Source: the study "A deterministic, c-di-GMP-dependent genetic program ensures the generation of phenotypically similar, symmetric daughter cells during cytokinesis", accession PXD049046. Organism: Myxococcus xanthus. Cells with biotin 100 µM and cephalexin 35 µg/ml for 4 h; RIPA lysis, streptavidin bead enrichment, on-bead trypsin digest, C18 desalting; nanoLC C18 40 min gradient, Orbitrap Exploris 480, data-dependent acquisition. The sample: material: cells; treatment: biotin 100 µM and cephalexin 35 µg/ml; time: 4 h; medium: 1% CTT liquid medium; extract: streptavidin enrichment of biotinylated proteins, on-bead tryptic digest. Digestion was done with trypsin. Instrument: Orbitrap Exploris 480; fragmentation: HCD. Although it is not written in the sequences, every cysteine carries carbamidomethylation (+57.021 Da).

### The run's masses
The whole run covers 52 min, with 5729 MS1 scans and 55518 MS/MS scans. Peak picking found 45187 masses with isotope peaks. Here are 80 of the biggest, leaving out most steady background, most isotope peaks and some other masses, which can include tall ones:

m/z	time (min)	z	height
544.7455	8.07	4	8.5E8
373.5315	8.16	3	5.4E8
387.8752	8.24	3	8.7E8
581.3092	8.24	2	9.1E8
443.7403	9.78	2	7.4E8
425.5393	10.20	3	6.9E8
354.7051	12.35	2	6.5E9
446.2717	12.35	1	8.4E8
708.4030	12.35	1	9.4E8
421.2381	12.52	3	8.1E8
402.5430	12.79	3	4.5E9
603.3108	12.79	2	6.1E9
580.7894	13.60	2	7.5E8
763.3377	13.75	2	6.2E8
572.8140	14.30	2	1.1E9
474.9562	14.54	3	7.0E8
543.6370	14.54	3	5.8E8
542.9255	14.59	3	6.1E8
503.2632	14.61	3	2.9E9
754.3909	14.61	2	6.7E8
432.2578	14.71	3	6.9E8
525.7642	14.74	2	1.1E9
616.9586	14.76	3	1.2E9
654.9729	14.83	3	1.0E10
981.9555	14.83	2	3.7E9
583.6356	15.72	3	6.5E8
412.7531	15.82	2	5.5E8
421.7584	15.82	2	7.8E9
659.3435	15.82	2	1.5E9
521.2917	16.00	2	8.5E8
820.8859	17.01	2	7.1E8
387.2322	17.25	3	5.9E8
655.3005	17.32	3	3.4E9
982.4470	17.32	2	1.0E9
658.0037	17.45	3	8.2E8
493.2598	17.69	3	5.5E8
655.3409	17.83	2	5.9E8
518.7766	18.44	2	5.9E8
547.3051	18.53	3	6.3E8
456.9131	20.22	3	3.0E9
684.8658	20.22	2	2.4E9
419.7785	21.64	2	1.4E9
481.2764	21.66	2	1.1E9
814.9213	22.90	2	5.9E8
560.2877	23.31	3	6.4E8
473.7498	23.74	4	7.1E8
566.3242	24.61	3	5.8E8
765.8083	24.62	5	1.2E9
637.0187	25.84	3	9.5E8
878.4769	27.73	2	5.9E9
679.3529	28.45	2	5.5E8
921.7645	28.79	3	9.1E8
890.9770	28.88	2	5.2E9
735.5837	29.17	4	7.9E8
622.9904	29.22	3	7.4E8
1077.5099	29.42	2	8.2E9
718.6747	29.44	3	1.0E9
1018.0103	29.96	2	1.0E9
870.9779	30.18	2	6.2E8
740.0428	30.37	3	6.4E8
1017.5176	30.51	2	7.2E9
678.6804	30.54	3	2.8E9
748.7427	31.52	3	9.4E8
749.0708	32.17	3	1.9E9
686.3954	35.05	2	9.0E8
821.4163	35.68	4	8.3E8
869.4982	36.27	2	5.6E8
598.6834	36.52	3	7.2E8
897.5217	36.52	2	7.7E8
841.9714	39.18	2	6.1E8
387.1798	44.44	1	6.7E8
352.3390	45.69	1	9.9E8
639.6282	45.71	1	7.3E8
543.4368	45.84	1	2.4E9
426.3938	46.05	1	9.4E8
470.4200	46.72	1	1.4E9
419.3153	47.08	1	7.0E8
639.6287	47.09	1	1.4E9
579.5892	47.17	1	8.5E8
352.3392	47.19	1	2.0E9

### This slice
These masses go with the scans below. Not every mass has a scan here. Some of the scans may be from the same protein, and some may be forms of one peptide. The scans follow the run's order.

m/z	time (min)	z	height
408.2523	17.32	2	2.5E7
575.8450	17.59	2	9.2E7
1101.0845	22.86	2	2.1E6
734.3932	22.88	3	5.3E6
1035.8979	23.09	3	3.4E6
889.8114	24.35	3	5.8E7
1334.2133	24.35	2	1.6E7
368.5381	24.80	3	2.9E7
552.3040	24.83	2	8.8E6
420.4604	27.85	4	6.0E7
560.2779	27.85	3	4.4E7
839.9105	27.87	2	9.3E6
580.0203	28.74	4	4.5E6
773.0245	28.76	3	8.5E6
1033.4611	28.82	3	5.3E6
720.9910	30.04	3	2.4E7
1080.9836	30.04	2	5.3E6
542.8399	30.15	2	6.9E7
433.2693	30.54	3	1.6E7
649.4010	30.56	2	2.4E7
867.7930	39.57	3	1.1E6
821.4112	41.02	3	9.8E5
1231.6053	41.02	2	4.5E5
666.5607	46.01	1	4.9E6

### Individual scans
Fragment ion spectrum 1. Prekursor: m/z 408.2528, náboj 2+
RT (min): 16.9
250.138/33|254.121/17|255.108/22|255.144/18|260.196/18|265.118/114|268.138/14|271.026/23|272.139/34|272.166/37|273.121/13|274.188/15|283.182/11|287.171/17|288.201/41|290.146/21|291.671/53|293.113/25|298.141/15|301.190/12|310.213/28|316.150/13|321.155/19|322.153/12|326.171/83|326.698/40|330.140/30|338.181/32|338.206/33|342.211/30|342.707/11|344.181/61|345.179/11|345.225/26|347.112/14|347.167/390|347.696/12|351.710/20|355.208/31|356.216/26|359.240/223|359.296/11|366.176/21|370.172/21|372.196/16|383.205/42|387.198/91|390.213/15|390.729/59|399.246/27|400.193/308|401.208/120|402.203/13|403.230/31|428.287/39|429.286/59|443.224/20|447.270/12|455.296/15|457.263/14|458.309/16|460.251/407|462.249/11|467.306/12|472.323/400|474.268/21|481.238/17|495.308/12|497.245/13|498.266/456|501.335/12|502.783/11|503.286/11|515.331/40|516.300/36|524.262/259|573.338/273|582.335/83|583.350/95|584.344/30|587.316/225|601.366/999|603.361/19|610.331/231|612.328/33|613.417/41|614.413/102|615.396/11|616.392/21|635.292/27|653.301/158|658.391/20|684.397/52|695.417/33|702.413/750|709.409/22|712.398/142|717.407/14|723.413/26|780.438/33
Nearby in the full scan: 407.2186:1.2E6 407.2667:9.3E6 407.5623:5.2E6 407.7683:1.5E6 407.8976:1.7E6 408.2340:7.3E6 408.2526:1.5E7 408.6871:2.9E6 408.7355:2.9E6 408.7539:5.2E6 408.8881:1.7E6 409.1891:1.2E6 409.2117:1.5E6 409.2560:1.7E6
Proposed peptide: LTELLAR (confidence 0.75); else other (confidence 0.25)
Interpreted peaks:
301.190 y5(2+)
326.171 b3-H2O
338.206 int. ELL-H2O
342.211 y3-NH3
342.707 y6-H2O(2+)
344.181 b3
351.710 y6(2+)
356.216 int. ELL
359.240 y3
399.246 prec-H2O(2+)
455.296 y4-NH3
457.263 b4
472.323 y4
583.350 y5-H2O
584.344 y5-NH3
601.366 y5
684.397 y6-H2O
702.413 y6

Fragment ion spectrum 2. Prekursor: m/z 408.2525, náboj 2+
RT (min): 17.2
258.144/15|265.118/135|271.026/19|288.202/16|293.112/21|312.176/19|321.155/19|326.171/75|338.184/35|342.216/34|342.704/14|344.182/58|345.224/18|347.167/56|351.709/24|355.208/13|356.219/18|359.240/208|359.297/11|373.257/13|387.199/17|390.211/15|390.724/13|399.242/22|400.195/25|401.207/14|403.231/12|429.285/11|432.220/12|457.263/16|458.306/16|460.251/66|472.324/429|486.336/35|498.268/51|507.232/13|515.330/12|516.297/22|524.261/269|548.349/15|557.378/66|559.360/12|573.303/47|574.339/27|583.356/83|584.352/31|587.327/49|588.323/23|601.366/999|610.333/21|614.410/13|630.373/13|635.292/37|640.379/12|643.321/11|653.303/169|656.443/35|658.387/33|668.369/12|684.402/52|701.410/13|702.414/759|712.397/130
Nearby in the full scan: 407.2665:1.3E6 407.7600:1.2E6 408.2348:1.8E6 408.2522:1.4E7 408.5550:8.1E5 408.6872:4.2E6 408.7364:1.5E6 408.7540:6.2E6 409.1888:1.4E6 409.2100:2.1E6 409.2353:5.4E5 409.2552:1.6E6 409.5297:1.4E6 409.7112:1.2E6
Proposed peptide: LTELLAR (confidence 0.90)
Interpreted peaks:
326.171 b3-H2O
342.216 y3-NH3
342.704 y6-H2O(2+)
344.182 b3
351.709 y6(2+)
356.219 int. ELL
359.240 y3
457.263 b4
472.324 y4
583.356 y5-H2O
601.366 y5
684.402 y6-H2O
702.414 y6

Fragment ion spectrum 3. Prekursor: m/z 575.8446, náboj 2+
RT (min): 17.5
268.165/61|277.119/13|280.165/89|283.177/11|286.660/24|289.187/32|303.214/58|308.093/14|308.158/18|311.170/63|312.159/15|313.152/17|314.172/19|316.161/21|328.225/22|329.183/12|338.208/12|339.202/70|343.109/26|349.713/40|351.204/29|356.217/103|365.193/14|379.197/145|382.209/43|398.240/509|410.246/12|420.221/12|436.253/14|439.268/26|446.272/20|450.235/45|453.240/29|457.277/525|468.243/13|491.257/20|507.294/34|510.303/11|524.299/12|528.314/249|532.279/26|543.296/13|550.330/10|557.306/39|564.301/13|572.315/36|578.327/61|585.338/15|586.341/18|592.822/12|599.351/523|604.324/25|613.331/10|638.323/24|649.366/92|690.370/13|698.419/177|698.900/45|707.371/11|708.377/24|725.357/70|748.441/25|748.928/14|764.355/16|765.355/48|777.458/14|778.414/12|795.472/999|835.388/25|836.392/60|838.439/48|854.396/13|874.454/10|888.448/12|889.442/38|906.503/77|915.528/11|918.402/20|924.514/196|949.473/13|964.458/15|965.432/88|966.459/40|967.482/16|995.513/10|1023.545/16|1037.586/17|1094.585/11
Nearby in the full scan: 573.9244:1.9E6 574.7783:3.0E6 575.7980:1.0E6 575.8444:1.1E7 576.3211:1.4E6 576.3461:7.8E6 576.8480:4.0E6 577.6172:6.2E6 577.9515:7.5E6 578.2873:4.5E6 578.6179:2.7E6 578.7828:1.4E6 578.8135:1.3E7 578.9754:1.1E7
Proposed peptide: LLEPVAAPAAAK (confidence 0.99)
Interpreted peaks:
268.165 int. PVA
289.187 y3
311.170 int. AAPA
328.225 a3
338.208 b3-H2O
339.202 int. PVAA
349.713 y8(2+)
356.217 b3
398.240 y9(2+)
436.253 int. PVAAP
457.277 y5
507.294 int. PVAAPA
510.303 y11-H2O(2+)
528.314 y6
599.351 y7
698.419 y8
795.472 y9
906.503 y10-H2O
915.528 b10-H2O
924.514 y10

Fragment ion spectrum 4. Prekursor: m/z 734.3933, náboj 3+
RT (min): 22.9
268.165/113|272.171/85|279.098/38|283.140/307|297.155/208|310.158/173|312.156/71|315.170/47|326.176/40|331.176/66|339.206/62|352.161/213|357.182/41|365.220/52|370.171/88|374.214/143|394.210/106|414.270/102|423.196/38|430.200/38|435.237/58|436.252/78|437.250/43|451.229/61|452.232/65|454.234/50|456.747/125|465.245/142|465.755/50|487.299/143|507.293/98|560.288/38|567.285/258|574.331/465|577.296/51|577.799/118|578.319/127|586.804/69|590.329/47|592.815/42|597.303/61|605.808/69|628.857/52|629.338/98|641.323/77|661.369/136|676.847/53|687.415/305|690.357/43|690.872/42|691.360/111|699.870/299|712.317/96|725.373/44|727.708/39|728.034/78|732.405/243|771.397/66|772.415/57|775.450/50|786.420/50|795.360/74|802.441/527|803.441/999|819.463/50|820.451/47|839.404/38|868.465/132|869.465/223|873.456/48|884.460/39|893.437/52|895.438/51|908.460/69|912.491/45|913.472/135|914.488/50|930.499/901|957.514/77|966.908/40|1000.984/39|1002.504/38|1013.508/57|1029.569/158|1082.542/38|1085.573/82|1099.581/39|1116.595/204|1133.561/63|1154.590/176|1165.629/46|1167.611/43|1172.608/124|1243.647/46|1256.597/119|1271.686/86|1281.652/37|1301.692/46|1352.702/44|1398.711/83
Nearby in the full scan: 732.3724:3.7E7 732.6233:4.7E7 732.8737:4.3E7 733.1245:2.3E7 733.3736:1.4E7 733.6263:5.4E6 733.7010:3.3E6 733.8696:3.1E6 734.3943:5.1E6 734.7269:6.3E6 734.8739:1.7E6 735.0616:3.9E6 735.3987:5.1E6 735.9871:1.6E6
Proposed peptide: APQPAPVAAPGQSVQDISLQAR (confidence 0.99)
Interpreted peaks:
268.165 int. APV
283.140 int. PGQ
297.155 b3
339.206 int. APVA
365.220 int. PAPV
370.171 int. PGQS
374.214 y3
394.210 b4
436.252 int. PAPVA
437.250 a5
456.747 y8-H2O(2+)
465.245 b5
465.755 y8(2+)
487.299 y4
507.293 int. PAPVAA
574.331 y5
590.329 int. PQPAPV
597.303 int. PGQSVQ
661.369 b7
687.415 y6
690.872 y13-H2O(2+)
691.360 y13-NH3(2+)
699.870 y13(2+)
732.405 b8
775.450 a9
786.420 b9-NH3
802.441 y7
803.441 b9
912.491 y8-H2O
913.472 y8-NH3
930.499 y8
957.514 b11
1029.569 y9
1085.573 b12
1099.581 y10-NH3
1116.595 y10
1154.590 b13-H2O
1172.608 b13
1271.686 b14
1301.692 y12

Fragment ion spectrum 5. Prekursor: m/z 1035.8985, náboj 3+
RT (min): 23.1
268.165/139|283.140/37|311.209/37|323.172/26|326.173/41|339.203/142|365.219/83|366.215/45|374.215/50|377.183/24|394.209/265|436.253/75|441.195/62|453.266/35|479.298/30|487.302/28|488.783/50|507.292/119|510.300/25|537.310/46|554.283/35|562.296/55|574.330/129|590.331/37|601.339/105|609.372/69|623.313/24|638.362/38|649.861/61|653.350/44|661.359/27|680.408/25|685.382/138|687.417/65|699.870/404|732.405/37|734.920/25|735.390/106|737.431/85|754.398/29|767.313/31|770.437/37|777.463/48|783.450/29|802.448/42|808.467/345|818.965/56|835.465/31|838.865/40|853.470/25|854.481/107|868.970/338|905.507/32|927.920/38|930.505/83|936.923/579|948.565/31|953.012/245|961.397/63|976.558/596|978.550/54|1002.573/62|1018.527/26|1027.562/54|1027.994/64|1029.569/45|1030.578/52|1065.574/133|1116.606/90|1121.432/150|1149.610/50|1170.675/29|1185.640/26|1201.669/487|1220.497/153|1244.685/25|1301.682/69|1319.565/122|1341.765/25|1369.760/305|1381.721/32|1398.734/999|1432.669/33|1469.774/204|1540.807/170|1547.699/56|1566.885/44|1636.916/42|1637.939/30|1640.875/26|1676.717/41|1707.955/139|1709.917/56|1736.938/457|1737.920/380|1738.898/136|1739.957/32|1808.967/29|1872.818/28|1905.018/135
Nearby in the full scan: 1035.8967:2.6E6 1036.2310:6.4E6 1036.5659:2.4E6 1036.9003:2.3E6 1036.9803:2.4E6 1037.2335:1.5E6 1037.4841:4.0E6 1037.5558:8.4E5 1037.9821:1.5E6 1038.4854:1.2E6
Relative to scan 4, the neutral mass is about 904.52 Da heavier. The peaks in common include scan 4's y5, y6, y7, y8, y9, y10, y12 and y13(2+). Shifted by that mass: scan 4's b3 to 1201.669 (b13 here), b5 to 1369.760 (b15 here), b8 to 1636.916 (b18 here), b9 to 1707.955 (b19 here).
Proposed peptide: GAAPK[Methyl]AQVAPAPQPAPVAAPGQSVQDISLQAR (confidence 0.80); else other (confidence 0.20)
Interpreted peaks:
268.165 int. VAP
283.140 int. PGQ
311.209 int. APK[Methyl]
323.172 int. PQP
339.203 int. VAPA
365.219 int. PAPV
374.215 y3
394.209 int. PAPQ
436.253 int. PAPVA
453.266 b10(2+)
487.302 y4
488.783 b11(2+)
507.292 int. PAPVAA
510.300 b6
537.310 b12(2+)
562.296 int. PAPQPA
574.330 y5
590.331 int. PQPAPV
601.339 b13(2+)
609.372 int. PK[Methyl]AQVA
638.362 b7
649.861 b14(2+)
685.382 b15(2+)
687.417 y6
699.870 y13(2+)
735.390 y14(2+)
737.431 b8
783.450 b17(2+)
802.448 y7
808.467 b9
818.965 b18(2+)
854.481 b19(2+)
868.970 y17(2+)
930.505 y8
948.565 a11
953.012 y19(2+)
976.558 b11
1029.569 y9
1030.578 y9+i
1065.574 y21(2+)
1116.606 y10
1149.610 y23(2+)
1201.669 b13
1301.682 y12
1341.765 a15
1369.760 b15
1381.721 y13-NH3
1398.734 y13
1469.774 y14
1540.807 y15
1636.916 b18
1707.955 b19
1736.938 y17
1905.018 y19

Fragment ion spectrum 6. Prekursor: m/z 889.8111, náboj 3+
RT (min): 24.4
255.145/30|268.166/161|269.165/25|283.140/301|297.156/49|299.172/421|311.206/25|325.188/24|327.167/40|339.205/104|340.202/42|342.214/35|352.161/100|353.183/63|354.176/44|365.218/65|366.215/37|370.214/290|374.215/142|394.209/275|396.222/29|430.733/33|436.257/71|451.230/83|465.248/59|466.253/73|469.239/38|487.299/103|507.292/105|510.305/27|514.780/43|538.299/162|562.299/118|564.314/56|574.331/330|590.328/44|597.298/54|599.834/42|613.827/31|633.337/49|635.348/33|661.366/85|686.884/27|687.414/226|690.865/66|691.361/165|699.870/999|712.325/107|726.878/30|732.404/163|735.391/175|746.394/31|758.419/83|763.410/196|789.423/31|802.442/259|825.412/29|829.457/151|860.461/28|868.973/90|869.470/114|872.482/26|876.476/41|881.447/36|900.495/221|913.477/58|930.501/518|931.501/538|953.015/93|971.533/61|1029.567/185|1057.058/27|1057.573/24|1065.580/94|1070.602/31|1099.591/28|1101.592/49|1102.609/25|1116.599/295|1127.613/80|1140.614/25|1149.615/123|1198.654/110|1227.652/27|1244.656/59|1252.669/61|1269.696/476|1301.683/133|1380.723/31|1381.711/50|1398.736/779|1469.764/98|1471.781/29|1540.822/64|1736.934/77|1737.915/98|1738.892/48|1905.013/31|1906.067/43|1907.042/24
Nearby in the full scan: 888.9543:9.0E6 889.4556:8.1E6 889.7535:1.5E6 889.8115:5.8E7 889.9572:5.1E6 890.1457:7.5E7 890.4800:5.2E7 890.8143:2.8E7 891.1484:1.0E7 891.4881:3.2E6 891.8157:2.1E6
Relative to scan 4, the neutral mass is about 466.25 Da heavier. Shared peaks include that scan's y5, y6, y7, y8, y9, y10, y12 and y13(2+). Shifted by that mass: scan 4's b3 to 763.410 (b8 here), b4 to 860.461 (b9 here), b5 to 931.501 (b10 here), b7 to 1127.613 (b12 here), b8 to 1198.654 (b13 here).
Proposed peptide: AQVAPAPQPAPVAAPGQSVQDISLQAR (confidence 0.99)
Interpreted peaks:
268.166 int. VAP
283.140 int. PGQ
297.156 int. APQ
299.172 b3
339.205 int. VAPA
342.214 a4
353.183 b4-NH3
354.176 int. APGQ
365.218 int. PAPV
370.214 b4
374.215 y3
394.209 int. PAPQ
396.222 int. QVAP
436.257 int. PAPVA
469.239 int. PGQSV
487.299 y4
507.292 int. PAPVAA
510.305 a6
538.299 b6
562.299 int. PAPQPA
574.331 y5
590.328 int. PQPAPV
597.298 int. PGQSVQ
613.827 y11-H2O(2+)
635.348 b7
687.414 y6
690.865 y13-H2O(2+)
691.361 y13-NH3(2+)
699.870 y13(2+)
726.878 y14-NH3(2+)
735.391 y14(2+)
746.394 b8-NH3
763.410 b8
802.442 y7
860.461 b9
868.973 y17(2+)
869.470 y17(2+)+i
930.501 y8
931.501 b10
953.015 y19(2+)
1029.567 y9
1057.058 y21-NH3(2+)
1065.580 y21(2+)
1116.599 y10
1127.613 b12
1140.614 y23-H2O(2+)
1149.615 y23(2+)
1198.654 b13
1244.656 y11
1252.669 b14-NH3
1269.696 b14
1301.683 y12
1380.723 y13-H2O
1381.711 y13-NH3
1398.736 y13
1469.764 y14
1540.822 y15
1736.934 y17
1737.915 b19
1905.013 y19

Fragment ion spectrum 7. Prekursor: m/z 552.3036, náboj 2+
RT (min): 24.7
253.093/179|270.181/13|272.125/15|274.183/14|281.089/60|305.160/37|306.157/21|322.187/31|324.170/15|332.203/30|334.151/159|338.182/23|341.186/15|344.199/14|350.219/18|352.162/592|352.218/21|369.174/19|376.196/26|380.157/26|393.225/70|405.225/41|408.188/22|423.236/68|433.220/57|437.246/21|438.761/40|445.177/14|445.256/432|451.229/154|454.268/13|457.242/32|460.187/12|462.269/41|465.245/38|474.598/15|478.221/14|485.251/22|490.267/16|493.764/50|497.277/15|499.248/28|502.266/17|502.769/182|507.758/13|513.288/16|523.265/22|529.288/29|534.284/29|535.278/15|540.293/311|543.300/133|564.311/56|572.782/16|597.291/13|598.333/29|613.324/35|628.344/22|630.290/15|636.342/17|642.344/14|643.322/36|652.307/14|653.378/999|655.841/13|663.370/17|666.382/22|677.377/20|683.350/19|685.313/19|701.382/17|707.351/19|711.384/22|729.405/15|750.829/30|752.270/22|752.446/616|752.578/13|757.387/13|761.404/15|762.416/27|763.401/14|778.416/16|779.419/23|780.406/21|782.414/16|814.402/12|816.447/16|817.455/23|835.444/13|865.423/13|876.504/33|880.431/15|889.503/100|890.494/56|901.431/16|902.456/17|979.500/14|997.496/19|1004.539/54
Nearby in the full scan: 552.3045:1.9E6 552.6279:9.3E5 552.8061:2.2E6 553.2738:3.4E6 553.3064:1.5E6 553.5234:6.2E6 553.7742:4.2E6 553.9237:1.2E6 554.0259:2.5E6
Proposed peptide: VDHVIFAFR (confidence 0.99)
Interpreted peaks:
253.093 int. DH
305.160 y2-NH3
322.187 y2
324.170 a3
334.151 b3-H2O
350.219 int. HVI
352.162 b3
376.196 y3-NH3
393.225 y3
423.236 a4
433.220 b4-H2O
445.256 y7(2+)
451.229 b4
465.245 b8(2+)
493.764 y8-H2O(2+)
502.769 y8(2+)
523.265 y4-NH3
540.293 y4
543.300 prec-H2O(2+)
564.311 b5
636.342 y5-NH3
653.378 y5
711.384 b6
752.446 y6
782.414 b7
889.503 y7
1004.539 y8

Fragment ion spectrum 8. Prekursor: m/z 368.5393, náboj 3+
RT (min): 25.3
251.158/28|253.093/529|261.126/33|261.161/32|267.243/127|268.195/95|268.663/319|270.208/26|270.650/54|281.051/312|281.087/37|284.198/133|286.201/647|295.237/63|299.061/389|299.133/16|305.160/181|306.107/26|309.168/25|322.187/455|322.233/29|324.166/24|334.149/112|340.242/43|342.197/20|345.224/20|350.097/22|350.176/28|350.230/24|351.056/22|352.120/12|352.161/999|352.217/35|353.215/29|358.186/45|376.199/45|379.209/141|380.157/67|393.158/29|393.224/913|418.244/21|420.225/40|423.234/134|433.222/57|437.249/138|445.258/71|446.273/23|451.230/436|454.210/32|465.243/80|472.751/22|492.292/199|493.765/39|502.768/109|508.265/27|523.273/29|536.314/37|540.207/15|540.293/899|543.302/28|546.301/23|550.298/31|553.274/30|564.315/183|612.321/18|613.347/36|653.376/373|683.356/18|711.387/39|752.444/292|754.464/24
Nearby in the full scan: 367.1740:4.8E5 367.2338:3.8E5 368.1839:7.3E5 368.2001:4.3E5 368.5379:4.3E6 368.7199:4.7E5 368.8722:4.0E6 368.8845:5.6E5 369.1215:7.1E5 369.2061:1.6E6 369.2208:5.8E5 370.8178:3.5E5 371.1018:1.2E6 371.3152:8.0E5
The same neutral mass as scan 7, in a different charge state. Recurring here: scan 7's b8(2+), y2, y3, y4, y5, y6, y7(2+) and y8(2+).
Proposed peptide: VDHVIFAFR (confidence 0.99)
Interpreted peaks:
253.093 int. DH
261.161 int. IF
270.650 y4(2+)
305.160 y2-NH3
322.187 y2
324.166 a3
334.149 b3-H2O
352.161 b3
376.199 y3-NH3
393.224 y3
423.234 a4
433.222 b4-H2O
445.258 y7(2+)
451.230 b4
465.243 b8(2+)
493.765 y8-H2O(2+)
502.768 y8(2+)
540.293 y4
546.301 b5-H2O
564.315 b5
653.376 y5
711.387 b6
752.444 y6

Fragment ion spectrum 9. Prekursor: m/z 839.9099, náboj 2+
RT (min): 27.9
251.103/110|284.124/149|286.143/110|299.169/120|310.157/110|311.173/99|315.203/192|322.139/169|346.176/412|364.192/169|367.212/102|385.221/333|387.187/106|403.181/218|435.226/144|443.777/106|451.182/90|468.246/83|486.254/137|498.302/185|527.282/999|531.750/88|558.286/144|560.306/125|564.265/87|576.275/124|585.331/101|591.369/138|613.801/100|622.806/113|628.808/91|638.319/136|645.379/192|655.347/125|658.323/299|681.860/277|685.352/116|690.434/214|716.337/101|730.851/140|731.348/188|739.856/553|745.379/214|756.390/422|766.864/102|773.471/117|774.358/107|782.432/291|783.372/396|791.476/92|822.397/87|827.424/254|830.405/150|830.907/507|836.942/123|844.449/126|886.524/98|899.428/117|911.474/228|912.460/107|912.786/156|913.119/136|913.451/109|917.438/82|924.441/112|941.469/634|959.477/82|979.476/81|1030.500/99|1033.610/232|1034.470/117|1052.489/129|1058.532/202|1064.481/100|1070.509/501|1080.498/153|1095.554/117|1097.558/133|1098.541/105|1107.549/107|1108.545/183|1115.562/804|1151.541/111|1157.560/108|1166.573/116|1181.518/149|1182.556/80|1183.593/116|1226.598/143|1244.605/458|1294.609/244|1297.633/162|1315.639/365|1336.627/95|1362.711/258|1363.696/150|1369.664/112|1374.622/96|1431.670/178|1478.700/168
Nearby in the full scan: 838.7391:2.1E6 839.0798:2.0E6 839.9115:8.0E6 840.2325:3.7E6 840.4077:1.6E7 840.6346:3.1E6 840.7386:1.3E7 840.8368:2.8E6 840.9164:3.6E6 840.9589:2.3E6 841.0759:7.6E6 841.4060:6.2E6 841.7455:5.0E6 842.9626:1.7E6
Proposed peptide: LSYAEGFEHFLHTK (confidence 0.90)
Interpreted peaks:
251.103 int. SY
322.139 int. SYA
346.176 b3-H2O
364.192 b3
367.212 y3-H2O
385.221 y3
435.226 b4
451.182 int. SYAE
498.302 y4
558.286 y9(2+)
564.265 b5
613.801 y10-H2O(2+)
622.806 y10(2+)
645.379 y5
658.323 y11(2+)
716.337 b12(2+)
730.851 y12-H2O(2+)
731.348 y12-NH3(2+)
739.856 y12(2+)
766.864 b13(2+)
774.358 y13-H2O(2+)
782.432 y6
783.372 y13(2+)
830.907 prec-H2O(2+)
911.474 y7
1034.470 b9
1058.532 y8
1097.558 y9-H2O
1098.541 y9-NH3
1115.562 y9
1181.518 b10
1226.598 y10-H2O
1244.605 y10
1294.609 b11
1297.633 y11-H2O
1315.639 y11
1431.670 b12
1478.700 y12
Apparently also in the isolation window: VTGLDVNMSYAANLENATQPDAPK (3+, m/z 840.41): y3 315.203, b5 486.254, y5 527.282, y7 756.390, y8 827.424, b8 830.405, b9 917.438, y9 941.469, y10 1070.509, b10 1080.498, b11 1151.541, y11 1183.593, b13 1336.627

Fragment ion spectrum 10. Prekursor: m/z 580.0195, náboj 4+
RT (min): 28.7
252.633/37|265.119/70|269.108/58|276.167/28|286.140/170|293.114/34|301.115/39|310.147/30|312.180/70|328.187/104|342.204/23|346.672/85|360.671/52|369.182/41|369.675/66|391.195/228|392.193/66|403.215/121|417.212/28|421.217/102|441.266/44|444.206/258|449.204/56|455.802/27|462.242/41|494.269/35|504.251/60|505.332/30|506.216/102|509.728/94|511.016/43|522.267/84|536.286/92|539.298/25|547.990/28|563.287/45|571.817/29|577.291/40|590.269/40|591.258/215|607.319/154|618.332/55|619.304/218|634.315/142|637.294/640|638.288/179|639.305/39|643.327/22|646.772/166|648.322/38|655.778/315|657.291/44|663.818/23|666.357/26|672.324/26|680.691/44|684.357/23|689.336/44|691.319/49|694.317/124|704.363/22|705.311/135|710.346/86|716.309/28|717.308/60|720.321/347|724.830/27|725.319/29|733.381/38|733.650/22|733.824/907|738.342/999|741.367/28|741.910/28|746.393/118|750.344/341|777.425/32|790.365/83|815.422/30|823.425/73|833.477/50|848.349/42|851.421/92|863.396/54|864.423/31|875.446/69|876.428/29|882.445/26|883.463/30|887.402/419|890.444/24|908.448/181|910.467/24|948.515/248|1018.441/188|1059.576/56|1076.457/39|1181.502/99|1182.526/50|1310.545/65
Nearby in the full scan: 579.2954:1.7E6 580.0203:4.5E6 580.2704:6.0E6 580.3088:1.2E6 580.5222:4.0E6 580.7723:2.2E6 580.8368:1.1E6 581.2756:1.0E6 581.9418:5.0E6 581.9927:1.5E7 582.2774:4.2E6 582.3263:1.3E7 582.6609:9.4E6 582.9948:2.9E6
Proposed peptide: RTYTDTIGVEYMHMLDSER (confidence 0.99)
Interpreted peaks:
252.633 b4-H2O(2+)
265.119 int. TY
269.108 int. MH
286.140 int. GVE
293.114 int. EY
310.147 b5-H2O(2+)
360.671 b6-H2O(2+)
369.675 b6(2+)
391.195 y3
417.212 b7-H2O(2+)
421.217 b3
444.206 y7(2+)
449.204 int. GVEY
494.269 a4
504.251 b4-H2O
506.216 y4
509.728 y8(2+)
522.267 b4
591.258 y9(2+)
619.304 y5
637.294 b5
646.772 y10-H2O(2+)
655.778 y10(2+)
705.311 y11(2+)
710.346 a6
733.824 y12(2+)
738.342 b6
750.344 y6
790.365 y13(2+)
823.425 a7
851.421 b7
887.402 y7
890.444 b8-H2O
908.448 b8
1018.441 y8
1181.502 y9
1310.545 y10
Apparently also in the isolation window: VIDLLAPYTR (2+, m/z 580.84): y2 276.167, b3 328.187, y4 536.286, y5 607.319, y8 948.515

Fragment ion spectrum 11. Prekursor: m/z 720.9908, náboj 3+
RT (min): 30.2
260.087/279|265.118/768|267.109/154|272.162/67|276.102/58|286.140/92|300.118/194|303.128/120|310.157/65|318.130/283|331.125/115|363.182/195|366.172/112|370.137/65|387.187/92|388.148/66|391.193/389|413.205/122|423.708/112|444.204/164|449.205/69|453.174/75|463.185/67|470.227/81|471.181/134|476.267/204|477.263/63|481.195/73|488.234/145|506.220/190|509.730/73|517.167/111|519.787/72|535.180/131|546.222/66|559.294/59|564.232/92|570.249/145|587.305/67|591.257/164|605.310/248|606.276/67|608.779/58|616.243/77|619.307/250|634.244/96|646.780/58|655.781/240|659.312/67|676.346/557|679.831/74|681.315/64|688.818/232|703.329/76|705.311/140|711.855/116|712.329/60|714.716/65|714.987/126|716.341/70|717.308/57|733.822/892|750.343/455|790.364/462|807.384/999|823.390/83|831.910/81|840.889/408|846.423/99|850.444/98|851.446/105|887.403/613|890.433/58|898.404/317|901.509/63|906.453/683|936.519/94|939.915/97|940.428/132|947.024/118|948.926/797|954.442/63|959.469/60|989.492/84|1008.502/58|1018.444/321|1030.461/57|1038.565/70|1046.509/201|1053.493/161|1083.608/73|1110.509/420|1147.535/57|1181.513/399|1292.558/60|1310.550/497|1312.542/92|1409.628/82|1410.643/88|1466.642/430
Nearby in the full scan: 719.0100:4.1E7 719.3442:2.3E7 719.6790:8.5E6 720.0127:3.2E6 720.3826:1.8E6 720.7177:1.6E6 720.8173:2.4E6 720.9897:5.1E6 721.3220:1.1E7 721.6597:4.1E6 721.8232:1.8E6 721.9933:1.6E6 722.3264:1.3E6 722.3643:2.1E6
Against scan 10, this peptide measures about 156.10 Da lighter. The peaks in common include scan 10's y8(2+), y9, y9(2+), y10, y10(2+), y11(2+), y12(2+) and y13(2+). Shifted by that mass: scan 10's b3 to 265.118 (b2 here), b4 to 366.172 (b3 here), b5 to 481.195 (b4 here).
Proposed peptide: TYTDTIGVEYMHMLDSER (confidence 0.99)
Interpreted peaks:
265.118 b2
272.162 int. TIG
286.140 int. GVE
300.118 int. TDT-H2O
310.157 y5(2+)
318.130 int. TDT
366.172 b3
387.187 int. DTIG
391.193 y3
444.204 y7(2+)
449.205 int. GVEY
463.185 b4-H2O
481.195 b4
506.220 y4
509.730 y8(2+)
564.232 b5-H2O
591.257 y9(2+)
619.307 y5
646.780 y10-H2O(2+)
655.781 y10(2+)
705.311 y11(2+)
714.987 prec-H2O(3+)
733.822 y12(2+)
750.343 y6
790.364 y13(2+)
840.889 y14(2+)
887.403 y7
898.404 y15(2+)
939.915 y16-H2O(2+)
948.926 y16(2+)
1018.444 y8
1030.461 y17(2+)
1181.513 y9
1292.558 y10-H2O
1310.550 y10
1409.628 y11
1410.643 y11+i
1466.642 y12
Apparently also in the isolation window: GSDAGM[Oxidation]VMAELMGR (2+, m/z 720.82): b3 260.087, b4 331.125, y3 363.182, b5 388.148, y4 476.267, b6 535.180, y5 605.310, y6 676.346, y7 807.384, y8 906.453, y9 1053.493, y10 1110.509

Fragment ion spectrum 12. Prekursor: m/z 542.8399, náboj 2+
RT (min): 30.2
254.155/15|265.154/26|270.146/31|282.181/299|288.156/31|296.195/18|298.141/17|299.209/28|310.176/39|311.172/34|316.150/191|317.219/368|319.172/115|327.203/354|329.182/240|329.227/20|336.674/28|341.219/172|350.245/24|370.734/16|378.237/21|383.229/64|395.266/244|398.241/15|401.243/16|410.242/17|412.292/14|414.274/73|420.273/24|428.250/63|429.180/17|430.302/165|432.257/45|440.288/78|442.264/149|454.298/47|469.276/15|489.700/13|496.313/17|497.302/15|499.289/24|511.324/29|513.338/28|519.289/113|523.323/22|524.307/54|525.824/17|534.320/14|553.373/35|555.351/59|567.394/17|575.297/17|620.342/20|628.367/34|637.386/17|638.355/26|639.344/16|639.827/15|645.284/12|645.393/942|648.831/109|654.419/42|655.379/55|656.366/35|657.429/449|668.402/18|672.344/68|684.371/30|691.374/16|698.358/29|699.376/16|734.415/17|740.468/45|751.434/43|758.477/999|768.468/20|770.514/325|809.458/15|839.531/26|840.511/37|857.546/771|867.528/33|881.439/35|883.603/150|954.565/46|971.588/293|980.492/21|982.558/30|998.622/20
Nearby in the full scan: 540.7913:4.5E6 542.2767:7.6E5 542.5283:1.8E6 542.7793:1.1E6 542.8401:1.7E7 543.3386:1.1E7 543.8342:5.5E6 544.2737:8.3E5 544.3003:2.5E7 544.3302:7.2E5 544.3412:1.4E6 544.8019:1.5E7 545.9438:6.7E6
Proposed peptide: LNVLTNILGK (confidence 0.99)
Interpreted peaks:
299.209 a3
310.176 b3-NH3
311.172 int. LTN-H2O
317.219 y3
327.203 b3
329.182 int. LTN
341.219 int. NIL
370.734 y7-H2O(2+)
398.241 int. NILG
412.292 y4-H2O
420.273 y8-H2O(2+)
428.250 int. NVLT
430.302 y4
440.288 b4
442.264 int. LTNI
523.323 b5-H2O
524.307 b5-NH3
628.367 y6-NH3
638.355 b6-NH3
645.393 y6
655.379 b6
740.468 y7-H2O
751.434 b7-NH3
758.477 y7
768.468 b7
839.531 y8-H2O
857.546 y8
954.565 y9-NH3
971.588 y9

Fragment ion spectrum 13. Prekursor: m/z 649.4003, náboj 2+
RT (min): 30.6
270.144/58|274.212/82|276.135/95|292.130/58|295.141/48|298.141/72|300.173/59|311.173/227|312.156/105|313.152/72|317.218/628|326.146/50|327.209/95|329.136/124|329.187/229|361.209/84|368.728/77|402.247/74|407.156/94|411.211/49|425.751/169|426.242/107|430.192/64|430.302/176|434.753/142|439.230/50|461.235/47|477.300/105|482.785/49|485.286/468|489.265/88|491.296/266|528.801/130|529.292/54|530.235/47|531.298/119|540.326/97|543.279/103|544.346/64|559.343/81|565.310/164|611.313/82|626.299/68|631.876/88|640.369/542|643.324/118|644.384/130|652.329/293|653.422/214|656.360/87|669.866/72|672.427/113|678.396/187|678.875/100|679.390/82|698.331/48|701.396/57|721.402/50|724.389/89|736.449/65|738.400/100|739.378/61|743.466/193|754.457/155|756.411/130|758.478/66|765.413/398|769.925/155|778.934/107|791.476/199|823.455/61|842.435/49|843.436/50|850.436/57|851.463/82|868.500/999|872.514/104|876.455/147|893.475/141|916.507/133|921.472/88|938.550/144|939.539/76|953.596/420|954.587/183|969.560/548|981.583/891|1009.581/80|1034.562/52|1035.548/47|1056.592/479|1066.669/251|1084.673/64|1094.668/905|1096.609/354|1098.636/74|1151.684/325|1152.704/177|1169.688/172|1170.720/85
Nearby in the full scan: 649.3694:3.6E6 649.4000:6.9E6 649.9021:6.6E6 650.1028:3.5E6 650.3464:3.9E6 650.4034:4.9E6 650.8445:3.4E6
Compared with scan 12, the neutral mass is about 213.12 Da heavier. Shared peaks include scan 12's y3, y4 and y7. Shifted by that mass: that scan's b3 to 540.326 (b5 here), b6 to 868.500 (b8 here), b7 to 981.583 (b9 here).
Proposed peptide: GRLNVLTNILGK (confidence 0.99)
Interpreted peaks:
317.218 y3
368.728 b7-H2O(2+)
425.751 b8-H2O(2+)
426.242 b8-NH3(2+)
430.302 y4
434.753 b8(2+)
482.785 b9-NH3(2+)
491.296 b9(2+)
540.326 b5
544.346 y5
736.449 b7-H2O
754.457 b7
758.478 y7
868.500 b8
953.596 a9
981.583 b9
1066.669 y10-H2O
1084.673 y10
1094.668 b10
1151.684 b11
Apparently also in the isolation window: TVSAFLLYGAVR (2+, m/z 648.87): y4 402.247, y5 565.310, y6 678.396, y7 791.476, y8 938.550, y9 1009.581, y10 1096.609

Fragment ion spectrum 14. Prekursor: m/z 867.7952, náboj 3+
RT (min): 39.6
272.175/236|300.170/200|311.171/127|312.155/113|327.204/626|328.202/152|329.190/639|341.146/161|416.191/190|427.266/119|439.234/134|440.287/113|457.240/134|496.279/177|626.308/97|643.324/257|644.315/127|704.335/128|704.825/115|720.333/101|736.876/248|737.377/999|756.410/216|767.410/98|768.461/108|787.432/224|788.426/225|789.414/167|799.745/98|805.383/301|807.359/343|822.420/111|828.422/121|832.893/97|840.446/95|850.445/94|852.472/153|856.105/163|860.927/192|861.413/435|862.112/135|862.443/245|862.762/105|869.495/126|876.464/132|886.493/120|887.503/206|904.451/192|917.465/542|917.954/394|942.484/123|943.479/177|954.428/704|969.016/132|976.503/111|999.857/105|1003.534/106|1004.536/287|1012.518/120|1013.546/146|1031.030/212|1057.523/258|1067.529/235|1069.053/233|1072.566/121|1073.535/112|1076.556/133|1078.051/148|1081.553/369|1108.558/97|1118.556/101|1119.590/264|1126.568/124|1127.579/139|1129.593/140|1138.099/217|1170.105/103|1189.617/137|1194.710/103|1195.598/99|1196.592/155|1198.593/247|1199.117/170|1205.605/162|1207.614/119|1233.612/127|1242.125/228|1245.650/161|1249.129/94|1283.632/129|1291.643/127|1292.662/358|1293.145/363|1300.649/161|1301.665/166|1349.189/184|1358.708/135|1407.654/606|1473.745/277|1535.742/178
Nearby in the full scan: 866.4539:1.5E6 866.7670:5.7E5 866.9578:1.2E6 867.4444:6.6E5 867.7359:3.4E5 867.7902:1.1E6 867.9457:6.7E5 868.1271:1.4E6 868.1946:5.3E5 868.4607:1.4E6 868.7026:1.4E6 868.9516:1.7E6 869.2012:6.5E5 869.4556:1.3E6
Against scan 12, the neutral mass is about 1516.70 Da heavier. The peaks in common include scan 12's b3, b4 and b7.
Proposed peptide: LNVLTNILGKQPDQIFSEFDGPR (confidence 0.99)
Interpreted peaks:
272.175 y2
327.204 b3
329.190 y3
341.146 int. QPD
427.266 int. LGKQ
440.287 b4
704.335 y12(2+)
720.333 y6
768.461 b7
807.359 y7
860.927 y15(2+)
862.112 prec-NH3(3+)
862.443 prec-NH3(3+)+i
917.465 y16(2+)
954.428 y8
1031.030 y18(2+)
1067.529 y9
1081.553 y19(2+)
1129.593 y20-NH3(2+)
1138.099 y20(2+)
1194.710 b11
1205.605 b22-NH3(2+)
1407.654 y12
1535.742 y13

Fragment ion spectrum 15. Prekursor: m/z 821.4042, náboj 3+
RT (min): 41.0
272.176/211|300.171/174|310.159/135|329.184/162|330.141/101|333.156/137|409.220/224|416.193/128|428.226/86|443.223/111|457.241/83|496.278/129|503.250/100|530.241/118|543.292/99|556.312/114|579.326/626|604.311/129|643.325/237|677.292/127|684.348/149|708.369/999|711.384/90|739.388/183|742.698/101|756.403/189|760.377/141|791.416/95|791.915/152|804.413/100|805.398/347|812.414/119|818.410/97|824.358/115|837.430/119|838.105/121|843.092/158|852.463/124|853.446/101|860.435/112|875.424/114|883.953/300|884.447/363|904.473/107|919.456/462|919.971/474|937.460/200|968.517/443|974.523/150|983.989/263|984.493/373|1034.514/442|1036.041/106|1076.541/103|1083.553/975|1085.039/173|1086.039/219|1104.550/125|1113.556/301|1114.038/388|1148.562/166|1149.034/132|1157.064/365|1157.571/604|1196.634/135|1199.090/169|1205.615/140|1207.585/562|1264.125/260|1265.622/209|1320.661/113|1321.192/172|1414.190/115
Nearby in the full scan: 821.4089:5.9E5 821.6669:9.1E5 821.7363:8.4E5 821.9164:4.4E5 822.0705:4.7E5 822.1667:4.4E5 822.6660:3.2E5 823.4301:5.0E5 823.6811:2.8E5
Proposed peptide: ANFQDTFLSGANIDFIEGLYAR (confidence 0.90)
Interpreted peaks:
329.184 int. LSGA
330.141 int. SGAN
333.156 b3
409.220 y3
579.326 y5
677.292 b6
708.369 y6
824.358 b7
968.517 y8
1083.553 y9
1196.634 y10

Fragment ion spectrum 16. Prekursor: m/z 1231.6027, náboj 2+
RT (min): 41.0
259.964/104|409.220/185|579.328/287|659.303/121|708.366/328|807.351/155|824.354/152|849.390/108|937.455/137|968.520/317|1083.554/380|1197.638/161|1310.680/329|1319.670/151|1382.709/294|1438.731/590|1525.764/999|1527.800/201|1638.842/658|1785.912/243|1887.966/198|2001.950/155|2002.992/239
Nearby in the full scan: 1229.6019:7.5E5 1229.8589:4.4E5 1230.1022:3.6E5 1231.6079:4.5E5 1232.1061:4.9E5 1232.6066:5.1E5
The same neutral mass as scan 15, in a different charge state and at about the same time. The peaks in common include scan 15's b7, y3, y5, y6, y8 and y9.
Proposed peptide: ANFQDTFLSGANIDFIEGLYAR (confidence 0.90)
Interpreted peaks:
409.220 y3
579.328 y5
708.366 y6
824.354 b7
937.455 b8
968.520 y8
1083.554 y9
1310.680 y11
1438.731 y13
1525.764 y14
1638.842 y15
1785.912 y16

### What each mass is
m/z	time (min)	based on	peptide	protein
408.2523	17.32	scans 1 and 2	LTELLAR	sucA
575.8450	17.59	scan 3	LLEPVAAPAAAK	sucA
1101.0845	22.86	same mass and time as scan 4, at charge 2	APQPAPVAAPGQSVQDISLQAR	sucA
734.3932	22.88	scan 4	APQPAPVAAPGQSVQDISLQAR	sucA
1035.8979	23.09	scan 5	GAAPK[Methyl]AQVAPAPQPAPVAAPGQSVQDISLQAR (uncertain)	sucA, if the peptide is right
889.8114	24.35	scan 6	AQVAPAPQPAPVAAPGQSVQDISLQAR	sucA
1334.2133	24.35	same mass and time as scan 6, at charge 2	AQVAPAPQPAPVAAPGQSVQDISLQAR	sucA
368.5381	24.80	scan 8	VDHVIFAFR	sucA
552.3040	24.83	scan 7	VDHVIFAFR	sucA
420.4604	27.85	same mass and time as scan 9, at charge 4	LSYAEGFEHFLHTK	sucA
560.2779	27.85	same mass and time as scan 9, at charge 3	LSYAEGFEHFLHTK	sucA
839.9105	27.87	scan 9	LSYAEGFEHFLHTK	sucA
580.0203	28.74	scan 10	RTYTDTIGVEYMHMLDSER	sucA
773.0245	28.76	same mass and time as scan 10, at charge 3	RTYTDTIGVEYMHMLDSER	sucA
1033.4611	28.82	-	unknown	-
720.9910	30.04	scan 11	TYTDTIGVEYMHMLDSER	sucA
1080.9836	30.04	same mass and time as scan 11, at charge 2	TYTDTIGVEYMHMLDSER	sucA
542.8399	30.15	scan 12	LNVLTNILGK	sucA
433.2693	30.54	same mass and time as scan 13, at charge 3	GRLNVLTNILGK	sucA
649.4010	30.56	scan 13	GRLNVLTNILGK	sucA
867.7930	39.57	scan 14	LNVLTNILGKQPDQIFSEFDGPR	sucA
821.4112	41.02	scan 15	ANFQDTFLSGANIDFIEGLYAR	sucA
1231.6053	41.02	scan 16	ANFQDTFLSGANIDFIEGLYAR	sucA
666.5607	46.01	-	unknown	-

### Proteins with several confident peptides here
- Scans 2, 3, 4, 6, 7, 8, 9, 10, 11, 12, 13, 14, 15 and 16: 12 peptides of oxoglutarate dehydrogenase (succinyl-transferring) (sucA, Q1CZK3). These scans cover residues 2-23, 54-65, 75-110, 165-171, 174-192, 221-234 and 276-300 of its 963 residues. Scans 1 and 5 may belong here too.